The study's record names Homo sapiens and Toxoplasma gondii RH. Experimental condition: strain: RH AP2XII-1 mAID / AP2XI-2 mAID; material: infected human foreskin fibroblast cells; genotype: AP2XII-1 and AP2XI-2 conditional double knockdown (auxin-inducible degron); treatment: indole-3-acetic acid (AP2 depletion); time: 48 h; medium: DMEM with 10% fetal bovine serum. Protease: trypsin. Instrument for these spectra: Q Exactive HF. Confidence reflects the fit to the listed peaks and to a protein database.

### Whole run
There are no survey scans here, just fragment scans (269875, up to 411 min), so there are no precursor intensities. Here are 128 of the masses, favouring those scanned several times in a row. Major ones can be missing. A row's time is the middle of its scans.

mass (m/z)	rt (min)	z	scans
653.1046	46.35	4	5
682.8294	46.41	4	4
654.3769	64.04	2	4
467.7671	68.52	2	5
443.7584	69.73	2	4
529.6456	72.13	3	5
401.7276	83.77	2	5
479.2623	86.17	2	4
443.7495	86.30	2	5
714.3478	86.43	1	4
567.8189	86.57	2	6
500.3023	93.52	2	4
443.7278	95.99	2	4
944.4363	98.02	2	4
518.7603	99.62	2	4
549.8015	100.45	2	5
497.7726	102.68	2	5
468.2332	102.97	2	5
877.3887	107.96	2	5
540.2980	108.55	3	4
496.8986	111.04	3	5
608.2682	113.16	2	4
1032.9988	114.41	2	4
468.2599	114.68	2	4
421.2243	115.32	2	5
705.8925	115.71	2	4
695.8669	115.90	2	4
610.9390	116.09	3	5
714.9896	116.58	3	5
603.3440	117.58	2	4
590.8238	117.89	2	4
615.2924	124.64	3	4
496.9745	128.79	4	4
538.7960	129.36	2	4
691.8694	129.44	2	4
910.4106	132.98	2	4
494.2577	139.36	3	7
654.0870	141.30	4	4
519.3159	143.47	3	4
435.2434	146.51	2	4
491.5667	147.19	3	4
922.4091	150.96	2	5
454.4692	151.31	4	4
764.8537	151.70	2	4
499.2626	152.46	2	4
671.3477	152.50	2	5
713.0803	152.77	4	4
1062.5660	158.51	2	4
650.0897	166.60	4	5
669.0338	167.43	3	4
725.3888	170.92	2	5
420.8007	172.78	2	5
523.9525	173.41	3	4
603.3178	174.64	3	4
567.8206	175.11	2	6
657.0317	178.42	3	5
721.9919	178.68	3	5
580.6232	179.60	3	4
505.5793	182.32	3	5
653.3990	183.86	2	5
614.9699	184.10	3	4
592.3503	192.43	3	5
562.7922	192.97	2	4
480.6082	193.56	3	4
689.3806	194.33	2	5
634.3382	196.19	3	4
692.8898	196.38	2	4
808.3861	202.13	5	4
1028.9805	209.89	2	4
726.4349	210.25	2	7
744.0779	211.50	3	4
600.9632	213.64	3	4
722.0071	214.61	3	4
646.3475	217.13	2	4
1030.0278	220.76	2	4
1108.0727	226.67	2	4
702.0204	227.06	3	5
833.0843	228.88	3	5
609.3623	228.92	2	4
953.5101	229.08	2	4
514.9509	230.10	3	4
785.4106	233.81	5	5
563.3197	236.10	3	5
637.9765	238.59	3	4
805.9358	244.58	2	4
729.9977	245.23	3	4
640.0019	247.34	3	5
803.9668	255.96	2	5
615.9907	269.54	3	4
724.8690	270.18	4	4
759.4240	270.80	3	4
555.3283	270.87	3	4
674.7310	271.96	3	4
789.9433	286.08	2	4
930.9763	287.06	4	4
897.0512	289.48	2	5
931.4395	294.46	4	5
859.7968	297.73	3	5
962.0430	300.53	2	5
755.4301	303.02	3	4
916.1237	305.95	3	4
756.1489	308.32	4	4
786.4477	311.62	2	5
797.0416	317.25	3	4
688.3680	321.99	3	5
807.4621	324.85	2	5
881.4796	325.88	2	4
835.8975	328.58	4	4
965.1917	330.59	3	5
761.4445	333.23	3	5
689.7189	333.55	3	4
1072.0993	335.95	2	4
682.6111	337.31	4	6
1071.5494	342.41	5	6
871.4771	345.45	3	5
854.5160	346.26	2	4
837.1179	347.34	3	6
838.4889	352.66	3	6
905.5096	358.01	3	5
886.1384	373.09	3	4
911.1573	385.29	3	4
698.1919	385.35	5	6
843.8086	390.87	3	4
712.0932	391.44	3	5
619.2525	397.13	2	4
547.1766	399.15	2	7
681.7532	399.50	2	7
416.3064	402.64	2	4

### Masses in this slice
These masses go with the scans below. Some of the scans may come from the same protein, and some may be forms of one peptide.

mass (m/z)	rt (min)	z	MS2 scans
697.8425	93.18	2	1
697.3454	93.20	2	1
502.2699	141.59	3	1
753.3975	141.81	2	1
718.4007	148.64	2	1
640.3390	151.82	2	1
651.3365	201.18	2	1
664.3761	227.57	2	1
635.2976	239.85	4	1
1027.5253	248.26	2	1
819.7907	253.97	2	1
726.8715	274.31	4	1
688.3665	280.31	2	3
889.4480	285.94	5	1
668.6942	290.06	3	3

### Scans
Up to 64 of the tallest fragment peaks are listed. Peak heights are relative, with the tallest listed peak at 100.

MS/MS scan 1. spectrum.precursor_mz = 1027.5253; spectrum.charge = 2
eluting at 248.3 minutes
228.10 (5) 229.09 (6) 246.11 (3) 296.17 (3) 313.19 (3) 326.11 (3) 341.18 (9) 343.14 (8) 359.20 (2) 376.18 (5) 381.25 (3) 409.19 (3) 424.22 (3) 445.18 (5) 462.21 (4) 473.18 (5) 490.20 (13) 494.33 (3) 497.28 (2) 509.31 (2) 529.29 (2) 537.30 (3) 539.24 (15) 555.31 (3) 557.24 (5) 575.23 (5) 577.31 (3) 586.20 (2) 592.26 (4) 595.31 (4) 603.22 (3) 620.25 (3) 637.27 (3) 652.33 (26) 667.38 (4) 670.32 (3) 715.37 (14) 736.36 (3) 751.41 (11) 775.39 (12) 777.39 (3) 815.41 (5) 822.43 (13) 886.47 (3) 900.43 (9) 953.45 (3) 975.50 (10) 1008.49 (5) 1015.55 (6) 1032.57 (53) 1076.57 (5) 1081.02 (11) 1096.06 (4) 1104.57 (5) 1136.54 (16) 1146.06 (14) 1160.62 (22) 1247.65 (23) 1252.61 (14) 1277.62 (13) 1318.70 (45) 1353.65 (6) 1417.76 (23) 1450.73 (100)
Likeliest peptide: NNNFFVASGAPLAVLYNDK (prob. 99%)
From: Phosphodiesterase (BN1205_010070, V4ZBC8, Toxoplasma gondii)
Interpreted peaks: b(2) 229.09, b(3)-NH3 326.11, b(3) 343.14, y(3) 376.18, PLAV internal 381.25, NFF internal 409.19, a(4) 462.21, b(4)-NH3 473.18, b(4) 490.20, PLAVL internal 494.33, y(4) 539.24, b(5)-NH3 620.25, b(5) 637.27, y(5) 652.33, b(6) 736.36, y(6) 751.41, y(7) 822.43, y(9)-NH3 1015.55, y(9) 1032.57, y(11) 1160.62, y(12) 1247.65, y(13) 1318.70, y(14) 1417.76

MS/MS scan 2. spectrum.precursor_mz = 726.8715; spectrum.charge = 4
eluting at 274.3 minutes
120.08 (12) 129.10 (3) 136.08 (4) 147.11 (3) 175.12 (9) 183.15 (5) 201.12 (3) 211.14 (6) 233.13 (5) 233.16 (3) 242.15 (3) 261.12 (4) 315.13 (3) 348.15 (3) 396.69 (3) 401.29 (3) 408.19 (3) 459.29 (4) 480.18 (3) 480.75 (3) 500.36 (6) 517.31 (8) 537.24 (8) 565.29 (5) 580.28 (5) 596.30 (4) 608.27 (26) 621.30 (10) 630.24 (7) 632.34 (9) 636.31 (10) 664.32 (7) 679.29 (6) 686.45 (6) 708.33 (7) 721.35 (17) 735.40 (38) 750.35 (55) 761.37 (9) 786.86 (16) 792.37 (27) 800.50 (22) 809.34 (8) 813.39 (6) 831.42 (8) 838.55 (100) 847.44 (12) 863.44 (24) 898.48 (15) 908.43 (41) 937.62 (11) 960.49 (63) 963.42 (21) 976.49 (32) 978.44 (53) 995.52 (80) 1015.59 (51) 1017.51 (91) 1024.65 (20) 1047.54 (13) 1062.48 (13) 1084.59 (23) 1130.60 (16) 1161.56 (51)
Likeliest peptide: C[Carbamidomethyl]QHGFLGYVVKPLIAELGEC[Carbamidomethyl]DTLQR with an M+1 precursor (prob. 90%)
From: Phosphodiesterase (BN1205_010070, V4ZBC8, Toxoplasma gondii)
Interpreted peaks: immonium F 120.08, immonium Y 136.08, y(1) 175.12, y(6)++ 396.69, y(4) 517.31, b(5) 630.24, y(5) 632.34, b(11)-H2O++ 636.31, y(6) 792.37, y(15)-NH3++ 863.44, b(8) 963.42, y(8) 978.44, b(19)-H2O++ 1047.54, b(9) 1062.48, b(10) 1161.56

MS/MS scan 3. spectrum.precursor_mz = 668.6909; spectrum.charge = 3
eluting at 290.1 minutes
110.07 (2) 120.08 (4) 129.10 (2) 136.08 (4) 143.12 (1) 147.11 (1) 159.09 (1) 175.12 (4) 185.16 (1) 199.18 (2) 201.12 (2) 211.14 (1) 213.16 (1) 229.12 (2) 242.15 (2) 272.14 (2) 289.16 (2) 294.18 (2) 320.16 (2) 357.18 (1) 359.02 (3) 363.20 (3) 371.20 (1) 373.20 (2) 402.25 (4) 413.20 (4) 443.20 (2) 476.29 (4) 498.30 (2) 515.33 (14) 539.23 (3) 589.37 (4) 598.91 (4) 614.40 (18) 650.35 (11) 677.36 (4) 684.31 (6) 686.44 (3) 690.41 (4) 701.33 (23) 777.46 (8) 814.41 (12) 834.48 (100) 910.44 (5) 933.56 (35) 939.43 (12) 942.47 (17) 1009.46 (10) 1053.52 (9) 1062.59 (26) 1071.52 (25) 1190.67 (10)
Likeliest peptide: KC[Carbamidomethyl]PDTVLQEVGYVLLNR (prob. 99%)
From: Phosphodiesterase (BN1205_010070, V4ZBC8, Toxoplasma gondii)
Interpreted peaks: immonium Y 136.08, y(1) 175.12, VL-CO internal 185.16, TV internal 201.12, VL internal 213.16, EV internal 229.12, LQ internal 242.15, y(2)-NH3 272.14, y(2) 289.16, VGY internal 320.16, QEV internal 357.18, y(3) 402.25, PDTV internal 413.20, y(4)-NH3 498.30, y(4) 515.33, y(5) 614.40, b(6)-NH3 684.31, b(6) 701.33, y(6) 777.46, b(7) 814.41, y(7) 834.48, y(8) 933.56, b(8) 942.47, b(9)-H2O 1053.52, y(9) 1062.59, b(9) 1071.52, y(10) 1190.67

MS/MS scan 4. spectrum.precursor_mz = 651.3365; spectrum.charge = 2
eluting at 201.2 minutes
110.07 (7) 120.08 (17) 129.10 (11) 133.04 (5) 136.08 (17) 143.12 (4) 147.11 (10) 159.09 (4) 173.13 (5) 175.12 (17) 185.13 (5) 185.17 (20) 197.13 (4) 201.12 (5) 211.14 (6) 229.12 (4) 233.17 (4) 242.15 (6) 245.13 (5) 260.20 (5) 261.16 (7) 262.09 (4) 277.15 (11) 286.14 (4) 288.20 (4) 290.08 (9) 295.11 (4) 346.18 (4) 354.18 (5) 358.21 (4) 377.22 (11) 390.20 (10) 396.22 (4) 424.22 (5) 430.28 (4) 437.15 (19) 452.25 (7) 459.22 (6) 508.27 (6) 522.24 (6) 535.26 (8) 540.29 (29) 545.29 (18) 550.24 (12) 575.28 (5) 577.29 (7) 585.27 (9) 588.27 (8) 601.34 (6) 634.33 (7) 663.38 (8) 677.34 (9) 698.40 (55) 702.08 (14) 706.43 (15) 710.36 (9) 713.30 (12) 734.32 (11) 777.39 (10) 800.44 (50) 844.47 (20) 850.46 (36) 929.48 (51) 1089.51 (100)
Likeliest peptide: VLC[Carbamidomethyl]EFLYMVK (prob. 99%)
From: Phosphodiesterase (BN1205_010070, V4ZBC8, Toxoplasma gondii)
Interpreted peaks: immonium F 120.08, y(1)-H2O 129.10, immonium C(cam) 133.04, immonium Y 136.08, y(1) 147.11, a(2) 185.17, y(3) 377.22, EFL internal 390.20, FLY internal 424.22, C[Carbamidomethyl]EF internal 437.15, y(4) 540.29, LC[Carbamidomethyl]EF internal 550.24, y(6) 800.44, y(7) 929.48, y(8) 1089.51

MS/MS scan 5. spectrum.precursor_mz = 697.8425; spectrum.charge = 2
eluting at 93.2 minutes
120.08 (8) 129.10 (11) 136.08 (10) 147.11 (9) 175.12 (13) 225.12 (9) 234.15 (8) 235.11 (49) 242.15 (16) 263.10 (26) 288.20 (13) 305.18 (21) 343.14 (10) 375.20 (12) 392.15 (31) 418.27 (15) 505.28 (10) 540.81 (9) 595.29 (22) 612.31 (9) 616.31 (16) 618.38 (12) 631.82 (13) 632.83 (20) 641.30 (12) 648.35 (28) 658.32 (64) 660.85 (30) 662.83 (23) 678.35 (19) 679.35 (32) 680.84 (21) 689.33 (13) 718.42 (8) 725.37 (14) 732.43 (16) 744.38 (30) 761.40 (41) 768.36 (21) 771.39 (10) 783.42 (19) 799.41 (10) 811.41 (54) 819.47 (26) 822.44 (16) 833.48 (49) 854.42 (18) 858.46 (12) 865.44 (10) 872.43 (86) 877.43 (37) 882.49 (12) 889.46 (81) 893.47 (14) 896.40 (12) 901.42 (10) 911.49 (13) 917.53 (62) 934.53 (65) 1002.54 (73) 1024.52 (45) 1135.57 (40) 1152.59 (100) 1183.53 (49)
Likeliest peptide: DFEIQQQNLMK with an M+1 precursor (prob. 99%)
From: Phosphodiesterase (BN1205_010070, V4ZBC8, Toxoplasma gondii)
Interpreted peaks: immonium F 120.08, y(1)-H2O 129.10, y(1) 147.11, a(2) 235.11, b(2) 263.10, b(3) 392.15, y(4) 505.28, y(5)-NH3 616.31, y(6)-NH3 744.38, y(6) 761.40, y(7)-NH3 872.43, y(7) 889.46, y(8) 1002.54

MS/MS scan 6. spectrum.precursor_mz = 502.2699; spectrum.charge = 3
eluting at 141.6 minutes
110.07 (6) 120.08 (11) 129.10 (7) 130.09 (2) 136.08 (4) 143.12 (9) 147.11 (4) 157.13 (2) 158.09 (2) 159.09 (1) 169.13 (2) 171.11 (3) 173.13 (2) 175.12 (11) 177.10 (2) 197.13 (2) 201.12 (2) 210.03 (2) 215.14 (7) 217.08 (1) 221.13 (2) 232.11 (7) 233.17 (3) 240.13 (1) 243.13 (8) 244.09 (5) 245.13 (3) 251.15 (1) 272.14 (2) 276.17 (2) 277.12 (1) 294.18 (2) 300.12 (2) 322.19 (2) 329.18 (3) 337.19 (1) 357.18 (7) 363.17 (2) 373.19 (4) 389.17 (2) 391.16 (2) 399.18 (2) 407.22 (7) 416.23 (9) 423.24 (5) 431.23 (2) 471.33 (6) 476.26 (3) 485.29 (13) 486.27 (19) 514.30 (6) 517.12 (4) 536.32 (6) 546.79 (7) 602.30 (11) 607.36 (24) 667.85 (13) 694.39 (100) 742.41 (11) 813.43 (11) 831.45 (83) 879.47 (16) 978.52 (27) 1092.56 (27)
Likeliest peptide: AVLENFHSALTFR (prob. 99%)
From: Phosphodiesterase (BN1205_010070, V4ZBC8, Toxoplasma gondii)
Interpreted peaks: immonium H 110.07, immonium F 120.08, a(2) 143.12, y(1)-NH3 158.09, b(2) 171.11, y(1) 175.12, LT-H2O internal 197.13, LT internal 215.14, LE internal 243.13, EN internal 244.09, y(2) 322.19, LEN internal 357.18, ENF internal 391.16, NFH internal 399.18, y(7)-H2O++ 407.22, y(7)++ 416.23, y(3) 423.24, y(4) 536.32, y(9)++ 546.79, y(10)-H2O++ 602.30, y(5) 607.36, y(11)++ 667.85, y(6) 694.39, y(7)-H2O 813.43, y(7) 831.45, y(8) 978.52, y(9) 1092.56

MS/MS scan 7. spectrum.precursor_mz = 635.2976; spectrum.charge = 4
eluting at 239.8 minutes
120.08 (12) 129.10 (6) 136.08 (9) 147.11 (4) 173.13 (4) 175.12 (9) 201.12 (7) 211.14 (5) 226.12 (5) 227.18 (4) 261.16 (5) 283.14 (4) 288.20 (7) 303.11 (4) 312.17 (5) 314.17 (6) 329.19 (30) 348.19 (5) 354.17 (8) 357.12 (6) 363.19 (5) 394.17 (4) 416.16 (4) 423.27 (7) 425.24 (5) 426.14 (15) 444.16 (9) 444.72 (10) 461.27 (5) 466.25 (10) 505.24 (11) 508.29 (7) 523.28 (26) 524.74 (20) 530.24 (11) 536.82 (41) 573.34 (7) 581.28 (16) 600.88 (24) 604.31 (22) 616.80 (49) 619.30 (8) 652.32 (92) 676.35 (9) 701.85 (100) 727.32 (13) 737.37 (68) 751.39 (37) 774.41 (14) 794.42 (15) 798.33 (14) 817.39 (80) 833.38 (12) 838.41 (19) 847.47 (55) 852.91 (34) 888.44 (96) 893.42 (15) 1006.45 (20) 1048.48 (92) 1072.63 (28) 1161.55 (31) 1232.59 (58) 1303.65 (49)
Likeliest peptide: EMNSLSTAAC[Carbamidomethyl]AVAALC[Carbamidomethyl]HDIGHPGR (prob. 99%)
From: Phosphodiesterase (BN1205_010070, V4ZBC8, Toxoplasma gondii)
Interpreted peaks: SL-CO internal 173.13, y(1) 175.12, SL internal 201.12, AAC[Carbamidomethyl] internal 303.11, y(3)-NH3 312.17, y(3) 329.19, b(3)-H2O 357.12, b(4)-H2O 444.16, y(8)++ 444.72, y(4) 466.25, y(5) 523.28, y(9)++ 524.74, y(10)++ 581.28, y(11)++ 616.80, y(12)++ 652.32, y(13)++ 701.85, y(14)++ 737.37, y(7) 751.39, y(15)++ 817.39, y(16)++ 852.91, y(8) 888.44, y(9) 1048.48, y(10) 1161.55, y(11) 1232.59, y(12) 1303.65

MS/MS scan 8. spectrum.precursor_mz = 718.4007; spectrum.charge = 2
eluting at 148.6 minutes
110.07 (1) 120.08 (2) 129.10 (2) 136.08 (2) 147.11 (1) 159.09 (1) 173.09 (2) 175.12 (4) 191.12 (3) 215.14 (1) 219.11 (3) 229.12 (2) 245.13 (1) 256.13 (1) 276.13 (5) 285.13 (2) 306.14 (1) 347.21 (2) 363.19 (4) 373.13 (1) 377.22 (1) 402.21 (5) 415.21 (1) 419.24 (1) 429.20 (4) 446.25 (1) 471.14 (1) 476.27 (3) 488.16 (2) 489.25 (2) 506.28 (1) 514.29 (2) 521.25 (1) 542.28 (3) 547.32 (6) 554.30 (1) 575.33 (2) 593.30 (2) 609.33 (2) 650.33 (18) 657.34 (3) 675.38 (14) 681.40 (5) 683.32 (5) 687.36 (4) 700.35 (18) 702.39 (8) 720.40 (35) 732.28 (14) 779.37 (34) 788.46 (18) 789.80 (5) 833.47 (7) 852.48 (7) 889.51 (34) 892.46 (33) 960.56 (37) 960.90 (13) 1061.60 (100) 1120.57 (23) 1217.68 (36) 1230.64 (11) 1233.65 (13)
Likeliest peptide: AFGVTATLQGITTR (prob. 99%)
From: ER membrane protein complex subunit 1 (BN1205_043540, B9QF45, Toxoplasma gondii)
Interpreted peaks: immonium F 120.08, TA internal 173.09, y(1) 175.12, a(2) 191.12, TL internal 215.14, b(2) 219.11, b(3) 276.13, y(3) 377.22, y(5) 547.32, y(6) 675.38, y(7) 788.46, y(8) 889.51, y(9) 960.56, y(10) 1061.60, y(12) 1217.68
Probably co-isolated: AELDLIEGSMTVR (2+), giving b(4) 429.20, y(4) 506.28, b(5) 542.28, y(6) 650.33, y(7) 779.37, y(8) 892.46, y(10) 1120.57, y(11) 1233.65

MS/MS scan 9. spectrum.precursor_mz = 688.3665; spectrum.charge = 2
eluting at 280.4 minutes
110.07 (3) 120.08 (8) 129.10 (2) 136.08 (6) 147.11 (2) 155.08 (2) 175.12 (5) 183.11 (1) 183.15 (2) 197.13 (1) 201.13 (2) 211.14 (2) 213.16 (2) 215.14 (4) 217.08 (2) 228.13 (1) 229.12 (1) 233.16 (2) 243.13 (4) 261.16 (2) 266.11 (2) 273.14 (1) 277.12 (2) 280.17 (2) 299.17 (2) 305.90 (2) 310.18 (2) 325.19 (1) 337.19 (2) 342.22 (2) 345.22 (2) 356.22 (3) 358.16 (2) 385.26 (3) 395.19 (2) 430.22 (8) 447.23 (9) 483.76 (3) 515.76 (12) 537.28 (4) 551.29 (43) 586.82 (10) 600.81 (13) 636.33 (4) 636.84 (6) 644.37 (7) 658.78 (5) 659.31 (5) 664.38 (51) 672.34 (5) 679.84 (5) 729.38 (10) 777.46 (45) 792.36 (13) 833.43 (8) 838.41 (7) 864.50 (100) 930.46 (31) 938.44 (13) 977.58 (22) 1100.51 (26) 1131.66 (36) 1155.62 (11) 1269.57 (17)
Likeliest peptide: DEGPLSIIFSAAR (prob. 99%)
From: ER membrane protein complex subunit 1 (BN1205_043540, B9QF45, Toxoplasma gondii)
Interpreted peaks: immonium F 120.08, GP internal 155.08, y(1) 175.12, LS-H2O internal 183.11, PL-CO internal 183.15, LS internal 201.13, PL internal 211.14, a(2) 217.08, IF-CO internal 233.16, IF internal 261.16, y(6) 664.38, y(7) 777.46, y(8) 864.50, y(9) 977.58, y(11) 1131.66

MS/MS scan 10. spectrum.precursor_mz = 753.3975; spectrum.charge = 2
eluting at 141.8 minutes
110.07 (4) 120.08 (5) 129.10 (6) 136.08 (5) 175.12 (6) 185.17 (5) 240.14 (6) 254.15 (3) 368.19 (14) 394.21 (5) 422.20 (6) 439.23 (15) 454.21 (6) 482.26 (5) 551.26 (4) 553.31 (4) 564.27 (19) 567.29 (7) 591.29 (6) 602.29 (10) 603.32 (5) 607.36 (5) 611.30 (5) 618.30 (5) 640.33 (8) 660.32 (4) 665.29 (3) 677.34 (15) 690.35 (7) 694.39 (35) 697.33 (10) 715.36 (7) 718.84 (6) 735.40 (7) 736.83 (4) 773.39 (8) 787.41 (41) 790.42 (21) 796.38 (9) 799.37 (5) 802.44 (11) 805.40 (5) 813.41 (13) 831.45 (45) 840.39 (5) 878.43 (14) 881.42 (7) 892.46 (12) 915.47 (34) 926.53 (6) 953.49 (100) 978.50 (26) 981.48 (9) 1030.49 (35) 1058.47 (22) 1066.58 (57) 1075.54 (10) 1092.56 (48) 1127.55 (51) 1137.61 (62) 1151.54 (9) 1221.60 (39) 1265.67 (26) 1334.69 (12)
Likeliest peptide: AVLENFHSALTFR with an M+1 precursor (prob. 99%)
From: Phosphodiesterase (BN1205_010070, V4ZBC8, Toxoplasma gondii)
Interpreted peaks: immonium H 110.07, immonium F 120.08, y(1) 175.12, y(10)-H2O++ 602.29, y(5) 607.36, y(10)++ 611.30, y(6) 694.39, y(7) 831.45, b(8)-NH3 881.42, y(9)-NH3 1075.54, y(9) 1092.56, y(10) 1221.60, y(11) 1334.69

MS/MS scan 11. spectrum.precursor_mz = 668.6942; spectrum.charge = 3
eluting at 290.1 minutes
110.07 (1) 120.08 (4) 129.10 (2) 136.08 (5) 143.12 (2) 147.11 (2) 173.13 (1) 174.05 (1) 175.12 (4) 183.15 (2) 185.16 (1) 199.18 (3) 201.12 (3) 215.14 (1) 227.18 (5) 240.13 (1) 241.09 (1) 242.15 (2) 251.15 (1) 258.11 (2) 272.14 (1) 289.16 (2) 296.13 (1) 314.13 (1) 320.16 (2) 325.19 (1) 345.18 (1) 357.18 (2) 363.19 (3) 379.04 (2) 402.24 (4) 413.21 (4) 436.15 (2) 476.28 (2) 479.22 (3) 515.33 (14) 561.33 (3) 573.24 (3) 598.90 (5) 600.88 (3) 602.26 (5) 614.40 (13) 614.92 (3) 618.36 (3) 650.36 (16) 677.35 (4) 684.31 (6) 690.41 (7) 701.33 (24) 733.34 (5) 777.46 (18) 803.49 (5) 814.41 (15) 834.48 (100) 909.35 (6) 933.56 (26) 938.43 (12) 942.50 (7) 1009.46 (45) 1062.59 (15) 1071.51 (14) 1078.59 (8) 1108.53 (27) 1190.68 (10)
The same precursor as scan 3 and at about the same time. Recurring here: that scan's y(2), y(3), y(4), y(5), y(6), y(7), y(8) and y(9).
Likeliest peptide: KC[Carbamidomethyl]PDTVLQEVGYVLLNR (prob. 99%)
From: Phosphodiesterase (BN1205_010070, V4ZBC8, Toxoplasma gondii)
Interpreted peaks: immonium Y 136.08, TV-CO internal 173.13, y(1) 175.12, LL-CO internal 199.18, TV internal 201.12, LL internal 227.18, LQ internal 242.15, QE internal 258.11, y(2)-NH3 272.14, y(2) 289.16, PDT internal 314.13, VGY internal 320.16, QEV internal 357.18, y(3) 402.24, PDTV internal 413.21, y(4) 515.33, b(5) 602.26, y(5) 614.40, b(6)-NH3 684.31, b(6) 701.33, y(6) 777.46, b(7) 814.41, y(7) 834.48, y(8) 933.56, y(9) 1062.59, b(9) 1071.51

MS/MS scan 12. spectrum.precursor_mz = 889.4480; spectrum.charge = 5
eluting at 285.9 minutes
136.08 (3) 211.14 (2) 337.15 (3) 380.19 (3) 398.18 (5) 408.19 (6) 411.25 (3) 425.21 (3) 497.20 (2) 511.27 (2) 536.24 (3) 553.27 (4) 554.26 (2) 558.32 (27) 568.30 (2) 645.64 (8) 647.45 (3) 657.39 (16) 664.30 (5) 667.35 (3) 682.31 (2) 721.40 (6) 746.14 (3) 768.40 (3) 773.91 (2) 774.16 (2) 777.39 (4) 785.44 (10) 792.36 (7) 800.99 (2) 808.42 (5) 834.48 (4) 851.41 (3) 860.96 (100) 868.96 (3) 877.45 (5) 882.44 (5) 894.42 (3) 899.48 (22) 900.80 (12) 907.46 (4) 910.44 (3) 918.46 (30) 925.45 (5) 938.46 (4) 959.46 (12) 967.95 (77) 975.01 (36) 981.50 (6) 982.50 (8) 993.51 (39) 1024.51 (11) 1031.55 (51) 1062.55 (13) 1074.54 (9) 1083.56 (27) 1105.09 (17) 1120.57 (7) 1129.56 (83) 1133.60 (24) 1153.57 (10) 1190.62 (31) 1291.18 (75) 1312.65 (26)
Likeliest peptide: EAGPAQQQQEEGVLPYHPLLPLLPHDC[Carbamidomethyl]ISYYNQVFHVR (prob. 90%)
From: ER membrane protein complex subunit 1 (BN1205_043540, B9QF45, Toxoplasma gondii)
Interpreted peaks: immonium Y 136.08, LP internal 211.14, b(4)-H2O 337.15, PYH internal 398.18, b(5)-H2O 408.19, y(3) 411.25, LPYH internal 511.27, b(6)-H2O 536.24, b(6) 554.26, y(4) 558.32, y(15)+++ 645.64, PLLPLL internal 647.45, y(5) 657.39, b(7)-H2O 664.30, b(7) 682.31, PYHPLL internal 721.40, y(6) 785.44, b(8)-H2O 792.36, y(7) 899.48, y(15)++ 967.95, y(24)+++ 993.51, y(16)++ 1024.51, y(8) 1062.55, y(18)-H2O++ 1120.57, y(18)++ 1129.56, y(21)++ 1291.18, y(10) 1312.65

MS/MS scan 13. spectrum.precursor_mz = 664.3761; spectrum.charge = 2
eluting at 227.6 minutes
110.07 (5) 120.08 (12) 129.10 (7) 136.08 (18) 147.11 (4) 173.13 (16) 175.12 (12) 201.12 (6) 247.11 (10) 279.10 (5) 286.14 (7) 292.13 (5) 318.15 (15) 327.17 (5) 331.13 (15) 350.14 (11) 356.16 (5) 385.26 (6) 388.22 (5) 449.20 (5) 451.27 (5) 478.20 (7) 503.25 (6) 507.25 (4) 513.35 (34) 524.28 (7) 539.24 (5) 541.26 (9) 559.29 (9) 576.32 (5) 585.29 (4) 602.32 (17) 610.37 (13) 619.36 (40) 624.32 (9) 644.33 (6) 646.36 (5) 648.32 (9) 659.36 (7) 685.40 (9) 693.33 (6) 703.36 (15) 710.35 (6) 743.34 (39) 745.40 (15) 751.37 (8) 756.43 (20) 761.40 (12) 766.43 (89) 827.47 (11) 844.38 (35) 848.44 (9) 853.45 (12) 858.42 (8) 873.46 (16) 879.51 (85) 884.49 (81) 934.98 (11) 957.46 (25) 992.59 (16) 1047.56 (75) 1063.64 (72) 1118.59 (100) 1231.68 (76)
Likeliest peptide: YTALIFPALYR (prob. 99%)
From: Phosphodiesterase (BN1205_010070, V4ZBC8, Toxoplasma gondii)
Interpreted peaks: immonium F 120.08, immonium Y 136.08, y(1) 175.12, b(2)-H2O 247.11, b(3)-H2O 318.15, y(3) 451.27, y(5) 619.36, y(6) 766.43, y(7) 879.51, y(8) 992.59, y(9) 1063.64
Probably co-isolated: SLYDAVILAYGAAGDKPLR (3+), giving b(2) 201.12, y(3) 385.26, y(4) 513.35, y(9) 884.49, y(10) 1047.56, y(12) 1231.68

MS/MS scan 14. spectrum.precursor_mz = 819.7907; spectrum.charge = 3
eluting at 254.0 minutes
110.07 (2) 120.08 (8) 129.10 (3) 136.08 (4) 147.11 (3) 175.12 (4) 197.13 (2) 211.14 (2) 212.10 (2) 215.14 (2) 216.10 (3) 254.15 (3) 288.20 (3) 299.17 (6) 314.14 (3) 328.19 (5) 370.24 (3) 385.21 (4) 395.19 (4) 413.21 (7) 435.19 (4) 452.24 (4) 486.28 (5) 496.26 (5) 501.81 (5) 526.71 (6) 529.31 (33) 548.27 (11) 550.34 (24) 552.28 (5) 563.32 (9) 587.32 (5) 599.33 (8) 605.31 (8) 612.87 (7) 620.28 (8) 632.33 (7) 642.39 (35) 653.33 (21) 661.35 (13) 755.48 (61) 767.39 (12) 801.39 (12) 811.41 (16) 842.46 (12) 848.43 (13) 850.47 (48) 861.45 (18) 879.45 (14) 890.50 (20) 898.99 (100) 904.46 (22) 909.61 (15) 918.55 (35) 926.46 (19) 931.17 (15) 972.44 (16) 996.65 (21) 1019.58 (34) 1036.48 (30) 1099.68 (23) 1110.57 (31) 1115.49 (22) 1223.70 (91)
Likeliest peptide: LTGFELPPPTGISQTYILPTGVR (prob. 99%)
From: ER membrane protein complex subunit 1 (BN1205_043540, B9QF45, Toxoplasma gondii)
Interpreted peaks: immonium F 120.08, immonium Y 136.08, y(1) 175.12, b(2)-H2O 197.13, LP internal 211.14, b(2) 215.14, SQ internal 216.10, b(3)-H2O 254.15, TGFE internal 435.19, y(5) 529.31, b(5) 548.27, PPPTGI internal 563.32, y(6) 642.39, b(6) 661.35, y(7) 755.48, y(16)++ 850.47, y(17)-NH3++ 890.50, y(17)++ 898.99, y(8) 918.55, y(9) 1019.58, b(11) 1110.57

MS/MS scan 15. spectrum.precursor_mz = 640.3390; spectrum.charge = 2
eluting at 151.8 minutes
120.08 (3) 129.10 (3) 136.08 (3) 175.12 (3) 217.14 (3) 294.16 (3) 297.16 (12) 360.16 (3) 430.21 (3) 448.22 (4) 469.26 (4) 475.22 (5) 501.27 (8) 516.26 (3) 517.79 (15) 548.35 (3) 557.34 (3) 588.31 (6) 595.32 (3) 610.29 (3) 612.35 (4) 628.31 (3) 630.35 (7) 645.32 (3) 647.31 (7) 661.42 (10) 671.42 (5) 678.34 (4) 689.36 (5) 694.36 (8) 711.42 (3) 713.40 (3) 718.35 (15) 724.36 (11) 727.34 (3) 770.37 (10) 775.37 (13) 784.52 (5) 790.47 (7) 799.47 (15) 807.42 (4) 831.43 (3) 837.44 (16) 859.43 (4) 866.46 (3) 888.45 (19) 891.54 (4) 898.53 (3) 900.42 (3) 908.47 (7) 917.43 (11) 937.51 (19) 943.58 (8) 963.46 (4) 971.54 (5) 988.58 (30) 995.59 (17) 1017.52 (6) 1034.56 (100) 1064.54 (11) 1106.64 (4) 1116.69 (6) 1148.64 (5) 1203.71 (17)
Likeliest peptide: MIDLILATDM[Oxidation]K (prob. 90%)
From: Phosphodiesterase (BN1205_010070, V4ZBC8, Toxoplasma gondii)
Interpreted peaks: y(1)-H2O 129.10, a(2) 217.14, b(3) 360.16, y(6)-CH4SO 630.35, y(6) 694.36, y(7) 807.42, y(9)-CH4SO 971.54, y(9)-H2O 1017.52, y(10) 1148.64
Probably co-isolated: TSDIYHSKPTEILFLR (3+), giving y(1) 175.12, y(4) 548.35, y(7) 891.54, y(8) 988.58, y(10) 1203.71

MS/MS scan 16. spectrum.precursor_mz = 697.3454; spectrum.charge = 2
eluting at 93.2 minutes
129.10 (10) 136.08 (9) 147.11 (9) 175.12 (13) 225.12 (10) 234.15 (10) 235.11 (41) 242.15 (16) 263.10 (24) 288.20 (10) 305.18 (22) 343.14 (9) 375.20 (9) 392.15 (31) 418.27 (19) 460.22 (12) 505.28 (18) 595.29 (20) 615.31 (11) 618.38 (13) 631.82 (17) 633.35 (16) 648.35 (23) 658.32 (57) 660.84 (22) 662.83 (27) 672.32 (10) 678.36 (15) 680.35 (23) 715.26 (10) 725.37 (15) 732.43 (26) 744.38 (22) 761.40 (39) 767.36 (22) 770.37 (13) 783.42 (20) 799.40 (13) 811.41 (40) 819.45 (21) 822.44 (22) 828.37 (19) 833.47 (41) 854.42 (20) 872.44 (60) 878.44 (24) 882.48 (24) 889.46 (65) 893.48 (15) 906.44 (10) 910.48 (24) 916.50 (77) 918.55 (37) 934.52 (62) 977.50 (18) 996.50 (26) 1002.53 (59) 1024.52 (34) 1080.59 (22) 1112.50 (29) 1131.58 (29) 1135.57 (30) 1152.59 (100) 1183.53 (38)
Likeliest peptide: DFEIQQQNLMK (prob. 99%)
From: Phosphodiesterase (BN1205_010070, V4ZBC8, Toxoplasma gondii)
Interpreted peaks: y(1)-H2O 129.10, y(1) 147.11, a(2) 235.11, b(2) 263.10, b(3) 392.15, y(4) 505.28, y(5) 633.35, y(6) 761.40, y(7)-NH3 872.44, y(7) 889.46, y(9) 1131.58

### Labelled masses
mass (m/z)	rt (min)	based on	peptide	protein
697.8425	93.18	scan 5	DFEIQQQNLMK with an M+1 precursor	Phosphodiesterase (V4ZBC8)
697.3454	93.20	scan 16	DFEIQQQNLMK	Phosphodiesterase (V4ZBC8)
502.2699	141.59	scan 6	AVLENFHSALTFR	Phosphodiesterase (V4ZBC8)
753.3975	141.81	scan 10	AVLENFHSALTFR with an M+1 precursor	Phosphodiesterase (V4ZBC8)
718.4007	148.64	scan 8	AFGVTATLQGITTR	ER membrane protein complex subunit 1 (B9QF45)
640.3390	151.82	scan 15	MIDLILATDM[Oxidation]K	Phosphodiesterase (V4ZBC8)
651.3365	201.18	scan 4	VLC[Carbamidomethyl]EFLYMVK	Phosphodiesterase (V4ZBC8)
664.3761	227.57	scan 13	YTALIFPALYR	Phosphodiesterase (V4ZBC8)
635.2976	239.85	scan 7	EMNSLSTAAC[Carbamidomethyl]AVAALC[Carbamidomethyl]HDIGHPGR	Phosphodiesterase (V4ZBC8)
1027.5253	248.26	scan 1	NNNFFVASGAPLAVLYNDK	Phosphodiesterase (V4ZBC8)
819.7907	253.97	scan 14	LTGFELPPPTGISQTYILPTGVR	ER membrane protein complex subunit 1 (B9QF45)
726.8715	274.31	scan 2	C[Carbamidomethyl]QHGFLGYVVKPLIAELGEC[Carbamidomethyl]DTLQR with an M+1 precursor	Phosphodiesterase (V4ZBC8)
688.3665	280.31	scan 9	DEGPLSIIFSAAR	ER membrane protein complex subunit 1 (B9QF45)
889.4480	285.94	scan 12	EAGPAQQQQEEGVLPYHPLLPLLPHDC[Carbamidomethyl]ISYYNQVFHVR	ER membrane protein complex subunit 1 (B9QF45)
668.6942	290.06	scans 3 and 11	KC[Carbamidomethyl]PDTVLQEVGYVLLNR	Phosphodiesterase (V4ZBC8)

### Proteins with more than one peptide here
- Scans 1, 2, 3, 4, 5, 6, 7, 10, 11, 13, 15 and 16: 9 peptides of Phosphodiesterase (BN1205_010070, V4ZBC8, Toxoplasma gondii). These scans cover residues 424-434, 640-656, 667-676, 709-764, 789-799, 889-913 and 1029-1039 of its 1123 residues.
- Scans 8, 9, 12 and 14: 4 peptides of ER membrane protein complex subunit 1 (BN1205_043540, B9QF45, Toxoplasma gondii). These scans cover residues 1105-1117, 1123-1159 and 1196-1233 of its 1306 residues.